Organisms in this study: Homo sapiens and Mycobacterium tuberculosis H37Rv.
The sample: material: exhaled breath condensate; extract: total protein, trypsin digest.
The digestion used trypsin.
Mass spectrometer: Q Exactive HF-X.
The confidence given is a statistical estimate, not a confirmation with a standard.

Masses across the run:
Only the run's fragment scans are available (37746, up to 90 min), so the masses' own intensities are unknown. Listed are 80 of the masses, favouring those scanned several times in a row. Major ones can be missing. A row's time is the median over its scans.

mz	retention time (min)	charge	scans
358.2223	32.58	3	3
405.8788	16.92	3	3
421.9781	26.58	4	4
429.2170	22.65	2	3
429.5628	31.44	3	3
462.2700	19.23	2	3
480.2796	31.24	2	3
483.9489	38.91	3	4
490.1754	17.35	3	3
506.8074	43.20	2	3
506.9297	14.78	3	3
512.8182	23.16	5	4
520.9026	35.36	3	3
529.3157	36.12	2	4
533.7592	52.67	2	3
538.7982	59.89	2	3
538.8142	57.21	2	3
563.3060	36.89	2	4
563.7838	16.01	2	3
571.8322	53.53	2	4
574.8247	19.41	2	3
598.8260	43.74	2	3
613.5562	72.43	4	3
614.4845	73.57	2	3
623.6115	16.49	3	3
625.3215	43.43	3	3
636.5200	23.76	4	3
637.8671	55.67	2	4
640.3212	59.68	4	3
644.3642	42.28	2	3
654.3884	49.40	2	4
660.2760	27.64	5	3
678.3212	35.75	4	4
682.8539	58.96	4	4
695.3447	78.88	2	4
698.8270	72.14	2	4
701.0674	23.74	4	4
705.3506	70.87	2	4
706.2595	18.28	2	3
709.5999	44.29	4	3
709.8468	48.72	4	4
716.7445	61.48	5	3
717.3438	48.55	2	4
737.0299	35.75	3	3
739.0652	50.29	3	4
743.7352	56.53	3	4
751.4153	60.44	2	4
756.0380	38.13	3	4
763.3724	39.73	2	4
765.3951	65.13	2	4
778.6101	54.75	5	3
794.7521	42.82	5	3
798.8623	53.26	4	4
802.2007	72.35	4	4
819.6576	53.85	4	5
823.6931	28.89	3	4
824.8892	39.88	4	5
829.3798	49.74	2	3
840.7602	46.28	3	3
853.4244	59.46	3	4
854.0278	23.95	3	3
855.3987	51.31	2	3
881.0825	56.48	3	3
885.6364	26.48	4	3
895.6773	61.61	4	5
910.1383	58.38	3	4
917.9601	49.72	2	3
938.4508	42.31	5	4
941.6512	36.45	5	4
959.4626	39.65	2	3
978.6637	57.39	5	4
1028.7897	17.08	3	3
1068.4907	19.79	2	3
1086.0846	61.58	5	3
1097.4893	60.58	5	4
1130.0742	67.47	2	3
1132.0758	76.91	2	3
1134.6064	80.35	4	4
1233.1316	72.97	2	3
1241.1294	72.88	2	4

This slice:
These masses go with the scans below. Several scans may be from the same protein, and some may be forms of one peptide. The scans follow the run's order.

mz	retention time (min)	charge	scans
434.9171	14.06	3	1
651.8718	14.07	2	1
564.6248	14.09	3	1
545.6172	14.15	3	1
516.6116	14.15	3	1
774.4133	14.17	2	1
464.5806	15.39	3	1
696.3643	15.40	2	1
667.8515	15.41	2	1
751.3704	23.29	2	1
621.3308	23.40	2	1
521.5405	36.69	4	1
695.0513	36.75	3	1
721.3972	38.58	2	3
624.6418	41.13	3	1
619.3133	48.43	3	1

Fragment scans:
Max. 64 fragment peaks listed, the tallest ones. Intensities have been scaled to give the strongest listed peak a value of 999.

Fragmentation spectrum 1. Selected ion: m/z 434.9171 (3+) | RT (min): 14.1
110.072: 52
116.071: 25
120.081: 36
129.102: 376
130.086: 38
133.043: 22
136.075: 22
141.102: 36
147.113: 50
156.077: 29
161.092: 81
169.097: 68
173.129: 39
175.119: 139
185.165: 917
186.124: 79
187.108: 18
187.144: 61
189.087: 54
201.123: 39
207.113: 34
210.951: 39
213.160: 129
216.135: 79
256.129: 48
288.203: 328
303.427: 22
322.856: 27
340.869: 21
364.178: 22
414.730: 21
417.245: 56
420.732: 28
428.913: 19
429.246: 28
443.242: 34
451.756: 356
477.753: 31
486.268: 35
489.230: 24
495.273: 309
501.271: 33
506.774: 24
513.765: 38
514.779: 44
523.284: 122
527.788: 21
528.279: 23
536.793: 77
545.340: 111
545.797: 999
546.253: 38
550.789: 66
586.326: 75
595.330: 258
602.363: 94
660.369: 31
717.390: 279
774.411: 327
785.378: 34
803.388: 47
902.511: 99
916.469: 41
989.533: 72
Likeliest peptide: LVTSKGDK(+57.02)ELR
Assignment confidence: possible, 40%
Close rivals: LVTSK(+57.02)GDKELR (unlikely, 30%); none of these (unlikely, 30%)
Marked peaks under the best match: y9++ = 545.80; a2 = 185.17; y7++ = 451.76; y2 = 288.20; y6 = 774.41; y8++ = 495.27; y5 = 717.39; y10++ = 595.33; y1 = 175.12; b2 = 213.16; y7 = 902.51; y4 = 602.36; internal TS-CO = 161.09; internal SK = 216.14; internal KG = 186.12; y9-H2O++ = 536.79; y10-H2O++ = 586.33; y8 = 989.53; y3 = 417.25; internal TS = 189.09; internal VT = 201.12; internal VT-CO = 173.13; y8-H2O++ = 486.27; y7-NH3++ = 443.24; precursor-NH3+++ = 429.25; precursor-H2O+++ = 428.91

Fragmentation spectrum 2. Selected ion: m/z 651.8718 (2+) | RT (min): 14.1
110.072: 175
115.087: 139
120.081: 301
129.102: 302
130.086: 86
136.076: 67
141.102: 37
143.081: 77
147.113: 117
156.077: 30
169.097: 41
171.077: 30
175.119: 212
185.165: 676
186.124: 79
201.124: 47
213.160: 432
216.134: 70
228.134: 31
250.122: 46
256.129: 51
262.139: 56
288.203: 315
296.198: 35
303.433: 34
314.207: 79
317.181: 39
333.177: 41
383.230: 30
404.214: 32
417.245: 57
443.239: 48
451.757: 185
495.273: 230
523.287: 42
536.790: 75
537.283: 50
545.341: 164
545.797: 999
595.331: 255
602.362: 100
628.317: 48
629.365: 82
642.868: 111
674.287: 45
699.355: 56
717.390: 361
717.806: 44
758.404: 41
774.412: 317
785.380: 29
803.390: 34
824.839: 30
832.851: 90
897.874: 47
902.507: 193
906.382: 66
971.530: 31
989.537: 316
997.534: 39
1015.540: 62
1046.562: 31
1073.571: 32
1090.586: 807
Likeliest peptide: LVTSK(+57.02)GDKELR
Assignment confidence: likely, 70%
Close rivals: none of these (unlikely, 30%)
Marked peaks: y9++ = 545.80; y9 = 1090.59; a2 = 185.17; b2 = 213.16; y6 = 717.39; y8 = 989.54; y2 = 288.20; y10++ = 595.33; y8++ = 495.27; y1 = 175.12; y7 = 902.51; y7++ = 451.76; y4 = 545.34; precursor-H2O++ = 642.87; b3 = 314.21; y9-H2O++ = 536.79; b9 = 1015.54; y3 = 417.25; y9-NH3++ = 537.28; y7-NH3++ = 443.24; internal VT = 201.12; b7 = 758.40; b9-H2O = 997.53; b3-H2O = 296.20; y8-H2O = 971.53; b4-H2O = 383.23

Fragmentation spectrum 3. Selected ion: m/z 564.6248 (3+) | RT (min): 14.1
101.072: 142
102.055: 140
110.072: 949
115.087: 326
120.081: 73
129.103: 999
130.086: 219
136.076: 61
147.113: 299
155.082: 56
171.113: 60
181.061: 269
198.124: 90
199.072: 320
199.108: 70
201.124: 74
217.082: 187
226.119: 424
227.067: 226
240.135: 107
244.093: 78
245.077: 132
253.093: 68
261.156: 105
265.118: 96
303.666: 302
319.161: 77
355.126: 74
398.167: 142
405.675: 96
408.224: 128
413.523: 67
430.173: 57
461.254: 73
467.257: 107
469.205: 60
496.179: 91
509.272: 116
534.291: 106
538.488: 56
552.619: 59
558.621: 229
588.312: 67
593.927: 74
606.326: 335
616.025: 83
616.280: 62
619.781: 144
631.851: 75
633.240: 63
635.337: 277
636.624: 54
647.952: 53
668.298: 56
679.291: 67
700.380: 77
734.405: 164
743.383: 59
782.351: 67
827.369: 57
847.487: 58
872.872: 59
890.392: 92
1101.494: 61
Likeliest peptide: EYHTEK(+57.02)LVTSKGDK
Assignment confidence: likely, 70%
Close rivals: EYHTE(+57.02)KLVTSKGDK (unlikely, 5%); none of these (unlikely, 25%)
Marked peaks under the best match: y1-H2O = 129.10; immonium H = 110.07; y1 = 147.11; y6 = 635.34; precursor-H2O+++ = 558.62; y1-NH3 = 130.09; y7 = 734.41; a1 = 102.06; y12+++ = 467.26; y5 = 534.29; a2 = 265.12; y3 = 319.16; y12++ = 700.38; y11++ = 631.85; immonium Y = 136.08; y8 = 847.49; b6-H2O = 827.37; b3 = 430.17

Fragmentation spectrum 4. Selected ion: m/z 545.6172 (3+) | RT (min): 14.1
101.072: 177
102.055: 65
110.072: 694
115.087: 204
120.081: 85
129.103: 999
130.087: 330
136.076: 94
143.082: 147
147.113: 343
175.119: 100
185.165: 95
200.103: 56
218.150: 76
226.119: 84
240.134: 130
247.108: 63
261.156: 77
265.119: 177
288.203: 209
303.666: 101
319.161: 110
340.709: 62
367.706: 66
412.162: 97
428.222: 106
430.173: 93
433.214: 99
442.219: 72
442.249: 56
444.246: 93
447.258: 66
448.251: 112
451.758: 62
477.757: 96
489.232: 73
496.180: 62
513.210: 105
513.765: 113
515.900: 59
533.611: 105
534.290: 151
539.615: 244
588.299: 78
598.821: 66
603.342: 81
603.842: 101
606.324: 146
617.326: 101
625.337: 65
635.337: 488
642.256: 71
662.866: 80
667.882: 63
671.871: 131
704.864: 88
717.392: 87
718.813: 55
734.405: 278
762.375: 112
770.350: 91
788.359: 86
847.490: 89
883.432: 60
Likeliest peptide: EYHTEKLVTSKGDK
Assignment confidence: confident, 99%
Marked peaks: y1-H2O = 129.10; immonium H = 110.07; y6 = 635.34; y1 = 147.11; y1-NH3 = 130.09; y7 = 734.41; precursor-H2O+++ = 539.62; a2 = 265.12; y5 = 534.29; y12++ = 671.87; y12+++ = 448.25; y3 = 319.16; b4-H2O = 513.21; y6-H2O = 617.33; y11++ isotope = 603.84; b3-H2O = 412.16; immonium Y = 136.08; b3 = 430.17; b6-H2O = 770.35; y8 = 847.49; b6 = 788.36; y11++ = 603.34; y12-H2O++ = 662.87; b7-H2O++ = 442.22; b5-H2O = 642.26; y4 = 447.26; y7++ = 367.71; a1 = 102.06; b7-H2O = 883.43

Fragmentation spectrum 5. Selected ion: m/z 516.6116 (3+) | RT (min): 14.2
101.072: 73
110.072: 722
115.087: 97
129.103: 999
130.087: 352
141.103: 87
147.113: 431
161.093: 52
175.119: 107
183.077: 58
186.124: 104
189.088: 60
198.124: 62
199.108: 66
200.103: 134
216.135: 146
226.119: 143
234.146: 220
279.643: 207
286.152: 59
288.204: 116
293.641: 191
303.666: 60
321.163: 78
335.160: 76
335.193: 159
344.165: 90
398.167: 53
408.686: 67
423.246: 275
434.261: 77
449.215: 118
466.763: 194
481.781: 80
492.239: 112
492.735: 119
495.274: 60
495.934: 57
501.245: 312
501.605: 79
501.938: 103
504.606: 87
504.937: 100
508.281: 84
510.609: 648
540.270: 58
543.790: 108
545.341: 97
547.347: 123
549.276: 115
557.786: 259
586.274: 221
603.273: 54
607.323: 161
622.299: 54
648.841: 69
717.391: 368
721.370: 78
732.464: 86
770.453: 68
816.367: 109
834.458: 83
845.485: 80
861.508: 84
Likeliest peptide: REYHTEK(+57.02)LVTSK
Assignment confidence: probable, 90%
Marked peaks: y1-H2O = 129.10; immonium H = 110.07; precursor-H2O+++ = 510.61; y1 = 147.11; y1-NH3 = 130.09; b7++ = 501.25; b8++ = 557.79; b4 = 586.27; y2 = 234.15; b4++ = 293.64; b9++ = 607.32; y3 = 335.19; y2-H2O = 216.14; y5 = 547.35; b7-NH3++ = 492.74; b3 = 449.22; b8-NH3++ = 549.28; b7-H2O++ = 492.24; b6 = 816.37; b5++ = 344.17; y6 = 732.46; y7 = 861.51; y8++ = 481.78; y4 = 434.26; b5-H2O++ = 335.16; b10-H2O++ = 648.84; b6++ = 408.69; internal TS = 189.09; b2 = 286.15; internal TS-CO = 161.09

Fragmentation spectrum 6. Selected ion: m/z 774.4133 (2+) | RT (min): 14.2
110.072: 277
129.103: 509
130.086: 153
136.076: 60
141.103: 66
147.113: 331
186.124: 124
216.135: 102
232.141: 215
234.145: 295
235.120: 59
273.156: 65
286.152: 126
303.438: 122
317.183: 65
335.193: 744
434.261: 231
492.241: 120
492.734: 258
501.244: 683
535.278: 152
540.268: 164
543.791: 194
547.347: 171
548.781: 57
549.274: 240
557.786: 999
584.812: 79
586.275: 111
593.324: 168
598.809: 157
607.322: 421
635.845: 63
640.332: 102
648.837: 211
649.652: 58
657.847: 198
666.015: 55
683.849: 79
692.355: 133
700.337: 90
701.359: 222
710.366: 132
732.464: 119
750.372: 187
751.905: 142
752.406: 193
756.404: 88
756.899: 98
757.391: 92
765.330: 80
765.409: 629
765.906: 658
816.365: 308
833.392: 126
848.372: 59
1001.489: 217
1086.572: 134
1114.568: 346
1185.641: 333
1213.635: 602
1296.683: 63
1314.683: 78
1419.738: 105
Same neutral mass as scan 5, in a different charge state and at about the same time. Recurring here: that scan's b8++, b9++, y1, y2, y3, y4, y5 and y6.
Likeliest peptide: REYHTEK(+57.02)LVTSK
Assignment confidence: probable, 90%
Marked peaks: b8++ = 557.79; y3 = 335.19; b7++ = 501.24; precursor-NH3++ = 765.91; precursor-H2O++ = 765.41; b9 = 1213.64; y1-H2O = 129.10; b9++ = 607.32; b8 = 1114.57; a9 = 1185.64; y1 = 147.11; b6 = 816.37; y2 = 234.15; immonium H = 110.07; b7-NH3++ = 492.73; b8-NH3++ = 549.27; y4 = 434.26; b11++ = 701.36; b7 = 1001.49; b10-H2O++ = 648.84; b10++ = 657.85; y5 = 547.35; b9-NH3++ = 598.81; y1-NH3 = 130.09; a8 = 1086.57; b11-H2O++ = 692.36; b2 = 286.15; b7-H2O++ = 492.24; y6 = 732.46; b4 = 586.28; y2-H2O = 216.14; b10 = 1314.68; y3-H2O = 317.18; b10-H2O = 1296.68; immonium Y = 136.08; b8-H2O++ = 548.78

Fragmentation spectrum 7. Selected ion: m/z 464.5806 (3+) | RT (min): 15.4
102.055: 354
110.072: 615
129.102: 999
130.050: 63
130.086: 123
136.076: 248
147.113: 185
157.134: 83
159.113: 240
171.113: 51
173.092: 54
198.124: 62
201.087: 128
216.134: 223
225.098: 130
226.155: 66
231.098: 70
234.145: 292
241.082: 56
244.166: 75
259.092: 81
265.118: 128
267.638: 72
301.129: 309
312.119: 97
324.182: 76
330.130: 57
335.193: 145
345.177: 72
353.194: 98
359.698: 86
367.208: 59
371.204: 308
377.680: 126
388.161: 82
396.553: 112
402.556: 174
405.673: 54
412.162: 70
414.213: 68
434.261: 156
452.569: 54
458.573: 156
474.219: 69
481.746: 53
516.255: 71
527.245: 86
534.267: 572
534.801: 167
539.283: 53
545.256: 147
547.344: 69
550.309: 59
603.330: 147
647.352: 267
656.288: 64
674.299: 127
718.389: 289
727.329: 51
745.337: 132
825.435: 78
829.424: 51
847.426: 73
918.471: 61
Likeliest peptide: EYHTEK(+57.02)LVTSK
Assignment confidence: unlikely, 35%
Close rivals: none of these (likely, 65%)
Marked peaks: y1-H2O = 129.10; immonium H = 110.07; a1 = 102.06; y2 = 234.15; immonium Y = 136.08; y2-H2O = 216.13; y1 = 147.11; precursor-H2O+++ = 458.57; y4 = 434.26; y3 = 335.19; a2 = 265.12; y1-NH3 = 130.09; b3-H2O = 412.16; y5 = 547.34; y9++ = 550.31; y9+++ = 367.21

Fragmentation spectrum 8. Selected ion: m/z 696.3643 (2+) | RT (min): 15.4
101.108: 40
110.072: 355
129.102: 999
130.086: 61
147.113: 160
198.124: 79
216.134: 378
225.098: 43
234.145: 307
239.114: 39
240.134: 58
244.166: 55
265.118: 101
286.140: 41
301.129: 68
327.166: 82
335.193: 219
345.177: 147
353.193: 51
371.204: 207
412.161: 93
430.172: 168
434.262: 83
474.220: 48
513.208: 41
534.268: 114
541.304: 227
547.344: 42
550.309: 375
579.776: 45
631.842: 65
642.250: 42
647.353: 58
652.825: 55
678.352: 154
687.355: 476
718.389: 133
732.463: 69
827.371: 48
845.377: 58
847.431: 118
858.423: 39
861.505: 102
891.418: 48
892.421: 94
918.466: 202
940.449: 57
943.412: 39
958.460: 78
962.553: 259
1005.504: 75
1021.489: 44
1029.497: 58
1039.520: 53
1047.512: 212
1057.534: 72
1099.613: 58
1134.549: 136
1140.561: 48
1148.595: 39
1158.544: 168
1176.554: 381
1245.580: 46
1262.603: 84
Relative to scan 6, the neutral mass is about 156.10 Da lighter. Shared peaks include that scan's y1, y2, y3, y4, y5 and y6. Shifted by that mass: that scan's b4 to 430.17 (b3 here), b7 to 845.38 (b6 here), b8 to 958.46 (b7 here), b9 to 1057.53 (b8 here).
Likeliest peptide: EYHTEK(+57.02)LVTSK
Assignment confidence: probable, 90%
Marked peaks: y1-H2O = 129.10; precursor-H2O++ = 687.36; y2-H2O = 216.13; y9++ = 550.31; immonium H = 110.07; y2 = 234.15; y8 = 962.55; y9-H2O++ = 541.30; y3 = 335.19; b3 = 430.17; y1 = 147.11; y7 = 861.51; a2 = 265.12; b3-H2O = 412.16; y4 = 434.26; b7 = 958.46; b8 = 1057.53; y6 = 732.46; internal YH = 301.13; y10++ = 631.84; y1-NH3 = 130.09; b6 = 845.38; y9 = 1099.61; b7-H2O = 940.45; b8-H2O = 1039.52; b9-H2O = 1140.56; b6-H2O = 827.37; y5 = 547.34; b5-H2O = 642.25; b4-H2O = 513.21; immonium K = 101.11; internal HT = 239.11

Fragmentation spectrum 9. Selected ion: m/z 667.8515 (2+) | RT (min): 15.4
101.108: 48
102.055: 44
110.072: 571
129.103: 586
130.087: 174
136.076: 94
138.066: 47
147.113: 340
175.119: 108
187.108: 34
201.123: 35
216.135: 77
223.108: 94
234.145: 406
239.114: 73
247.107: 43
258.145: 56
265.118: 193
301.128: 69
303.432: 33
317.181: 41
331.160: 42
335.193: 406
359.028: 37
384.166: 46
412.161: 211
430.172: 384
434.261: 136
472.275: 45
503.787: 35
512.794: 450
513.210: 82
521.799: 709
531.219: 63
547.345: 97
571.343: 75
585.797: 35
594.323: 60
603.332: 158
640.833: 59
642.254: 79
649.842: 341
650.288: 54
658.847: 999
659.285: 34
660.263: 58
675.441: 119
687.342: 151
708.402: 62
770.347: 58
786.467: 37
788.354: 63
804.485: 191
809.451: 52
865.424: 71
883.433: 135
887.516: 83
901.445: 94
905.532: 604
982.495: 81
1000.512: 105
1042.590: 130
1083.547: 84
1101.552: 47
Relative to scan 8, the neutral mass is about 57.03 Da lighter. Recurring here: that scan's b3, y1, y2, y3, y4 and y5. Moved by the same mass: scan 8's b6 to 788.35, b7 to 901.45, b8 to 1000.51, y6 to 675.44, y7 to 804.49.
Likeliest peptide: EYHTEKLVTSK
Assignment confidence: confident, 99%
Marked peaks: precursor-H2O++ = 658.85; y9++ = 521.80; y8 = 905.53; y1-H2O = 129.10; immonium H = 110.07; y9-H2O++ = 512.79; y2 = 234.15; y3 = 335.19; b3 = 430.17; y1 = 147.11; b3-H2O = 412.16; a2 = 265.12; y7 = 804.49; y1-NH3 = 130.09; y10++ = 603.33; y4 = 434.26; b7-H2O = 883.43; y9 = 1042.59; y6 = 675.44; b8 = 1000.51; y5 = 547.35; immonium Y = 136.08; b7 = 901.45; b9-H2O = 1083.55; y8-H2O = 887.52; b4-H2O = 513.21; b8-H2O = 982.50; b5-H2O = 642.25; y2-H2O = 216.14; internal HT = 239.11; internal YH = 301.13; b4 = 531.22; b6 = 788.35; y10-H2O++ = 594.32; b5 = 660.26; b6-H2O = 770.35; internal EK = 258.15; immonium K = 101.11; b9 = 1101.55; internal TEKL = 472.28; a1 = 102.06; y3-H2O = 317.18; y7-H2O = 786.47; internal VT = 201.12; b10-H2O++ = 585.80

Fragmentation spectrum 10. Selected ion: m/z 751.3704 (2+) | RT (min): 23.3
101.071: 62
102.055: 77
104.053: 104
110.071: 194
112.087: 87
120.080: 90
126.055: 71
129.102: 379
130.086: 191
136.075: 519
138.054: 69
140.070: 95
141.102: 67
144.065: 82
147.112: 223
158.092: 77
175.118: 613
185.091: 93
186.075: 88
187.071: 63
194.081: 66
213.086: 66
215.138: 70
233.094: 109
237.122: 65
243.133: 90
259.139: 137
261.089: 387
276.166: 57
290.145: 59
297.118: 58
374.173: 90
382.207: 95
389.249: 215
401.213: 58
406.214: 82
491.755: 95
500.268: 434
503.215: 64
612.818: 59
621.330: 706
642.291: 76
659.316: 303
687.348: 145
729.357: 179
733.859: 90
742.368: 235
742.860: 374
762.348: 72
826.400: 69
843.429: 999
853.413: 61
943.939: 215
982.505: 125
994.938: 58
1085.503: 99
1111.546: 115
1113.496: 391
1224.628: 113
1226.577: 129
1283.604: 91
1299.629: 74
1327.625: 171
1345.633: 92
Likeliest peptide: MELERPGGNEITR
Assignment confidence: probable, 90%
Marked peaks: y8 = 843.43; y11++ = 621.33; y1 = 175.12; y9++ = 500.27; b10 = 1113.50; b2 = 261.09; precursor-NH3++ = 742.86; b5 = 659.32; precursor-H2O++ = 742.37; y3 = 389.25; b12 = 1327.63; y2-NH3 = 259.14; b11 = 1226.58; y9-NH3 = 982.51; y10-NH3 = 1111.55; y11-NH3 = 1224.63; a2 = 233.09; immonium M = 104.05; a10 = 1085.50; y9-NH3++ = 491.76; internal EL = 243.13; b3 = 374.17; immonium R-NH3 = 112.09; y1-NH3 = 158.09; immonium E = 102.06; b5-NH3 = 642.29; a12 = 1299.63; internal IT = 215.14; y8-NH3 = 826.40; b4 = 503.22; y11-NH3++ = 612.82; y2 = 276.17

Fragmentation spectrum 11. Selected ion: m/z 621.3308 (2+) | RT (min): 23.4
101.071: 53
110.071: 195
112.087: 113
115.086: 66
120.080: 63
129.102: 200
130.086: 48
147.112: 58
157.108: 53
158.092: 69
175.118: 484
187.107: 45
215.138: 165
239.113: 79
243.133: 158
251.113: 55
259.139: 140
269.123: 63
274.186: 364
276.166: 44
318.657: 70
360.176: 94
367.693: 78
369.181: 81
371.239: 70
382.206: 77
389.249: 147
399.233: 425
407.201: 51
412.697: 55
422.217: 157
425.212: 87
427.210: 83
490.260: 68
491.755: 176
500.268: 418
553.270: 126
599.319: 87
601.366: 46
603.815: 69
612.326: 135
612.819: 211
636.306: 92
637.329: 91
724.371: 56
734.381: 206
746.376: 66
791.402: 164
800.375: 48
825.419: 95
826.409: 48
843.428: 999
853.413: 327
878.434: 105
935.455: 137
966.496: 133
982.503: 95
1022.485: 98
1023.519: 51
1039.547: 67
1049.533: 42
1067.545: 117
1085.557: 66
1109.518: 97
Against scan 10, this peptide measures about 260.08 Da lighter. Recurring here: scan 10's y1, y2, y3, y8 and y9++. Shifted by that mass: scan 10's b4 to 243.13 (b2 here), b5 to 399.23 (b3 here), b10 to 853.41 (b8 here), b11 to 966.50 (b9 here), b12 to 1067.55 (b10 here).
Likeliest peptide: LERPGGNEITR
Assignment confidence: confident, 99%
Marked peaks: y8 = 843.43; y1 = 175.12; b3 = 399.23; y9++ = 500.27; b8 = 853.41; precursor-NH3++ = 612.82; y9-NH3++ = 491.76; a2 = 215.14; b2 = 243.13; y8++ = 422.22; y3 = 389.25; y2-NH3 = 259.14; precursor-H2O++ = 612.33; b9 = 966.50; b10 = 1067.55; immonium R-NH3 = 112.09; y9-NH3 = 982.50; y8-H2O = 825.42; b8++ = 427.21; b3-NH3 = 382.21; a3 = 371.24; y1-NH3 = 158.09; a10 = 1039.55; y7 = 746.38; b7 = 724.37; y1-H2O = 157.11; y8-NH3 = 826.41; y2 = 276.17; b10-H2O = 1049.53

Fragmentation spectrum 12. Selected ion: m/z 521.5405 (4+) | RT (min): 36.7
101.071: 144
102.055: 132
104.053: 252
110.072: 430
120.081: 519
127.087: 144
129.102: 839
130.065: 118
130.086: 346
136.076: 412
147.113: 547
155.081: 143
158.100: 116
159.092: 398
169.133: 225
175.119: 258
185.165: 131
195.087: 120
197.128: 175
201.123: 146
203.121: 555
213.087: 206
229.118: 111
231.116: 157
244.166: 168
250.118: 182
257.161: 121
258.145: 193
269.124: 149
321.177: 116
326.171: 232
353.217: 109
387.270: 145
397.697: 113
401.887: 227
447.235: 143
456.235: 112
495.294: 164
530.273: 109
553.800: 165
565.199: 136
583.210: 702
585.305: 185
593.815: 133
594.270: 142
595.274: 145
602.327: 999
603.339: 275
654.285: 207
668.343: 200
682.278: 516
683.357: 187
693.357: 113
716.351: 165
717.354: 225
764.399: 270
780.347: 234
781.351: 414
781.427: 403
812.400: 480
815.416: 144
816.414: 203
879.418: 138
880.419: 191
Likeliest peptide: MKPVPDLVPGNFK(+57.02)SQLQK
Assignment confidence: unlikely, 35%
Close rivals: none of these (likely, 65%)
Marked peaks: y10++ = 602.33; y1-H2O = 129.10; y1 = 147.11; immonium F = 120.08; b7 = 781.43; y1-NH3 = 130.09; b7-NH3 = 764.40; immonium M = 104.05; internal PDL = 326.17; y10+++ = 401.89; b6 = 668.34; y2-NH3 = 258.15; y9++ = 553.80; internal PGN = 269.12; immonium Q = 101.07; internal NFK(+57.02) = 447.24; y10-NH3++ = 593.82; y2-H2O = 257.16

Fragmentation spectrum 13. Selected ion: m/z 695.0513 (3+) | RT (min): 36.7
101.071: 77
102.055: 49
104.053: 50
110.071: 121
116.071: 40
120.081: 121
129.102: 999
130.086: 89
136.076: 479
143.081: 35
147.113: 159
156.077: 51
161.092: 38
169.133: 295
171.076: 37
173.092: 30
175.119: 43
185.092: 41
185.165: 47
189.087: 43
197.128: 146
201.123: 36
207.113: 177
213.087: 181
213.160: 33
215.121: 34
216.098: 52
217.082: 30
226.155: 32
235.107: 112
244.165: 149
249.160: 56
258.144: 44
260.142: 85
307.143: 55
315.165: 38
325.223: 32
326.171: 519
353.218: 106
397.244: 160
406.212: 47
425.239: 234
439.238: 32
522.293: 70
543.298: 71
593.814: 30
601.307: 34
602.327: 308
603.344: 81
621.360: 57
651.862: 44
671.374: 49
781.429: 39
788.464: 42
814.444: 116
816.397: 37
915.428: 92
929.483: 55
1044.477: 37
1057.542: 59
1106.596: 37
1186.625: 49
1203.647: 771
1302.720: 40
Likeliest peptide: MKPVPDLVPGNFK(+57.02)SQLQK
Assignment confidence: possible, 40%
Close rivals: none of these (possible, 60%)
Marked peaks: y1-H2O = 129.10; y10 = 1203.65; internal PDL = 326.17; y10++ = 602.33; internal VPDL = 425.24; y1 = 147.11; immonium F = 120.08; y14++ = 814.44; y1-NH3 = 130.09; b2 = 260.14; y5 = 603.34; immonium Q = 101.07; internal PVPDL = 522.29; internal PVPDLV = 621.36; immonium M = 104.05; y10-NH3 = 1186.63; y2-NH3 = 258.14; y11++ = 651.86; y6 = 788.46; y11 = 1302.72; b7 = 781.43; y9 = 1106.60; internal PGNFK(+57.02) = 601.31; internal KPV = 325.22; b4-NH3 = 439.24; y10-NH3++ = 593.81

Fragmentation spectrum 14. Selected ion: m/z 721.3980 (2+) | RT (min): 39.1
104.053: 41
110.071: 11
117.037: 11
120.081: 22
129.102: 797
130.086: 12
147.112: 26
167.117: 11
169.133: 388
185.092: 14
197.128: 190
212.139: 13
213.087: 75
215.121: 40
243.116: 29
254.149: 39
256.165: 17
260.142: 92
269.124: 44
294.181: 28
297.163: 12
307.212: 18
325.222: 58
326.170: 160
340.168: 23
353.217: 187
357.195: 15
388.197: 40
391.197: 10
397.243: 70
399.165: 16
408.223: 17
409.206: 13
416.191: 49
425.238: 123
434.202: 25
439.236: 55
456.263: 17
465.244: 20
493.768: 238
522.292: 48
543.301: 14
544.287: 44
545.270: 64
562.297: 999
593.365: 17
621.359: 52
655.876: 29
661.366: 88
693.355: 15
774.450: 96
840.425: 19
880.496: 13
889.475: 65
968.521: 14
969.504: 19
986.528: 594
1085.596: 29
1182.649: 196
Likeliest peptide: MKPVPDLVPGNFK
Assignment confidence: confident, 99%
Marked peaks: y5 = 562.30; y1-H2O = 129.10; y9 = 986.53; internal PV-CO = 169.13; y9++ = 493.77; y11 = 1182.65; internal PV = 197.13; internal PDL = 326.17; internal VPDL = 425.24; y7 = 774.45; b2 = 260.14; y6 = 661.37; internal PD = 213.09; y8 = 889.48; y5-NH3 = 545.27; internal KPV = 325.22; b4-NH3 = 439.24; internal PVPDLV = 621.36; internal PGNF = 416.19; internal PVPDL = 522.29; internal PGN = 269.12; immonium M = 104.05; internal VPG = 254.15; y10 = 1085.60; y12++ = 655.88; b2-NH3 = 243.12; y2 = 294.18; y1 = 147.11; b3-NH3 = 340.17; immonium F = 120.08; y4 = 465.24; y9-NH3 = 969.50; b4 = 456.26; y3 = 408.22; b3 = 357.20; y9-H2O = 968.52; internal PD-CO = 185.09; y10++ = 543.30; internal PVPD = 409.21; b8 = 880.50; y1-NH3 = 130.09; y3-NH3 = 391.20

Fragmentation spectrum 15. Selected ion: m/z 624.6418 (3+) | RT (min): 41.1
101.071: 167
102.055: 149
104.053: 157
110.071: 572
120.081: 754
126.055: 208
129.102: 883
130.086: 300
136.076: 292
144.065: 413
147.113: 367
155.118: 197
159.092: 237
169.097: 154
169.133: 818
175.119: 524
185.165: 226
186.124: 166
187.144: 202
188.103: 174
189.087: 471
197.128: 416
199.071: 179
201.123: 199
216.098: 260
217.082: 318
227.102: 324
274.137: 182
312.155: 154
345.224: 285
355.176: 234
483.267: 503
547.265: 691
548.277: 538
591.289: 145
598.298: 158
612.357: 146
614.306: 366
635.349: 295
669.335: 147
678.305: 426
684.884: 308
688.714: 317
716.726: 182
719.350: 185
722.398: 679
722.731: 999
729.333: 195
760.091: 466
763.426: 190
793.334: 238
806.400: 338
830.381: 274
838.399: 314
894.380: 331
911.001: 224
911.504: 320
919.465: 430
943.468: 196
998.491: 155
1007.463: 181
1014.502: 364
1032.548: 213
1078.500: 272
Likeliest peptide: VPPEWK(+57.02)ALTDMPQM(+15.99)R
Assignment confidence: possible, 60%
Close rivals: VPPEWK(+57.02)ALTDMP(+15.99)QMR (unlikely, 5%); VPPE(+57.02)WKALTDMPQM(+15.99)R (unlikely, 5%); none of these (unlikely, 30%)
Marked peaks under the best match: a2 = 169.13; y4 = 547.27; y1 = 175.12; y4-CH4SO = 483.27; y5 = 678.31; b2 = 197.13; y5-CH4SO = 614.31; y9-CH4SO = 1014.50; y13-CH4SO++ = 806.40; y7 = 894.38; y13++ = 838.40; y7-CH4SO = 830.38; y9 = 1078.50; y6 = 793.33; immonium W = 159.09; y8-CH4SO = 943.47; y6-CH4SO = 729.33; y4++ = 274.14; y8 = 1007.46; immonium Q = 101.07; internal PEWK(+57.02) = 598.30; immonium M = 104.05; immonium E = 102.06; internal PEWK(+57.02)A = 669.34; b5-H2O = 591.29

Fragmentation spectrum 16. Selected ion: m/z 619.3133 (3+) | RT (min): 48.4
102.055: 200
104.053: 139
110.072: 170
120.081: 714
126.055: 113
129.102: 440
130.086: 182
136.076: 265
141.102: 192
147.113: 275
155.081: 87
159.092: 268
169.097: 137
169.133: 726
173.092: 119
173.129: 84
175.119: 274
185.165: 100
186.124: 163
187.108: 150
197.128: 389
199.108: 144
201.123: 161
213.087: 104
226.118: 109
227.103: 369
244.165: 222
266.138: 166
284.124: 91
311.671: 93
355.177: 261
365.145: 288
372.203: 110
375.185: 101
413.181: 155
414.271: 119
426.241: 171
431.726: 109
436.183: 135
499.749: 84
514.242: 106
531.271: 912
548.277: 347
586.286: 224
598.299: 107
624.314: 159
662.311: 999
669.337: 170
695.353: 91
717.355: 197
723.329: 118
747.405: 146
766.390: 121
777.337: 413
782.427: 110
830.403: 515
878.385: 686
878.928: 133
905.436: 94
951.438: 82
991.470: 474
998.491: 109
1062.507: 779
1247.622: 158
Likeliest peptide: VPPEWK(+57.02)ALTDMPQMR
Assignment confidence: probable, 90%
Marked peaks: y5 = 662.31; y4 = 531.27; y9 = 1062.51; a2 = 169.13; y7 = 878.39; y13++ = 830.40; y8 = 991.47; y6 = 777.34; b2 = 197.13; internal PE = 227.10; y1 = 175.12; immonium W = 159.09; y14+++ = 586.29; immonium E = 102.06; y11++ = 717.36; internal PEWK(+57.02)A = 669.34; y4++ = 266.14; y10++ = 624.31; y10 = 1247.62; internal PEW = 413.18; internal PE-CO = 199.11; immonium M = 104.05; y14++ = 878.93; internal PPEWK(+57.02)A = 766.39; internal WK(+57.02) = 372.20; internal PQ = 226.12; internal PEWK(+57.02) = 598.30; y4-NH3 = 514.24; internal PPEWK(+57.02) = 695.35

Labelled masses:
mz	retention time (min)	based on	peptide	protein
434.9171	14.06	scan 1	LVTSKGDK(+57.02)ELR (only a guess)	FGA, if the peptide is right
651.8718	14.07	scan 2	LVTSK(+57.02)GDKELR (uncertain)	FGA, if the peptide is right
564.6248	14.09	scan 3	EYHTEK(+57.02)LVTSKGDK (uncertain)	FGA, if the peptide is right
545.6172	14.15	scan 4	EYHTEKLVTSKGDK	FGA
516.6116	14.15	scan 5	REYHTEK(+57.02)LVTSK	FGA
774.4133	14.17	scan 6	REYHTEK(+57.02)LVTSK	FGA
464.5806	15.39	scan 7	EYHTEK(+57.02)LVTSK (only a guess)	FGA, if the peptide is right
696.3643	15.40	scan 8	EYHTEK(+57.02)LVTSK	FGA
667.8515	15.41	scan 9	EYHTEKLVTSK	FGA
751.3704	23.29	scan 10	MELERPGGNEITR	FGA
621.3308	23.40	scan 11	LERPGGNEITR	FGA
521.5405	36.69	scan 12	MKPVPDLVPGNFK(+57.02)SQLQK (only a guess)	FGA, if the peptide is right
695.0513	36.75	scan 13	MKPVPDLVPGNFK(+57.02)SQLQK (only a guess)	FGA, if the peptide is right
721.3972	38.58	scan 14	MKPVPDLVPGNFK	FGA
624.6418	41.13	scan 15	VPPEWK(+57.02)ALTDMPQM(+15.99)R (uncertain)	FGA, if the peptide is right
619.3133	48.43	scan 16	VPPEWK(+57.02)ALTDMPQMR	FGA

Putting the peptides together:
- Scans 4, 5, 6, 8, 9, 10, 11, 14 and 16: 7 peptides of Fibrinogen alpha chain (FGA, P02671). These scans cover residues 226-238, 244-271 and 426-440 of its 866 residues. Scans 1, 2, 3, 7, 12, 13 and 15 may belong here too.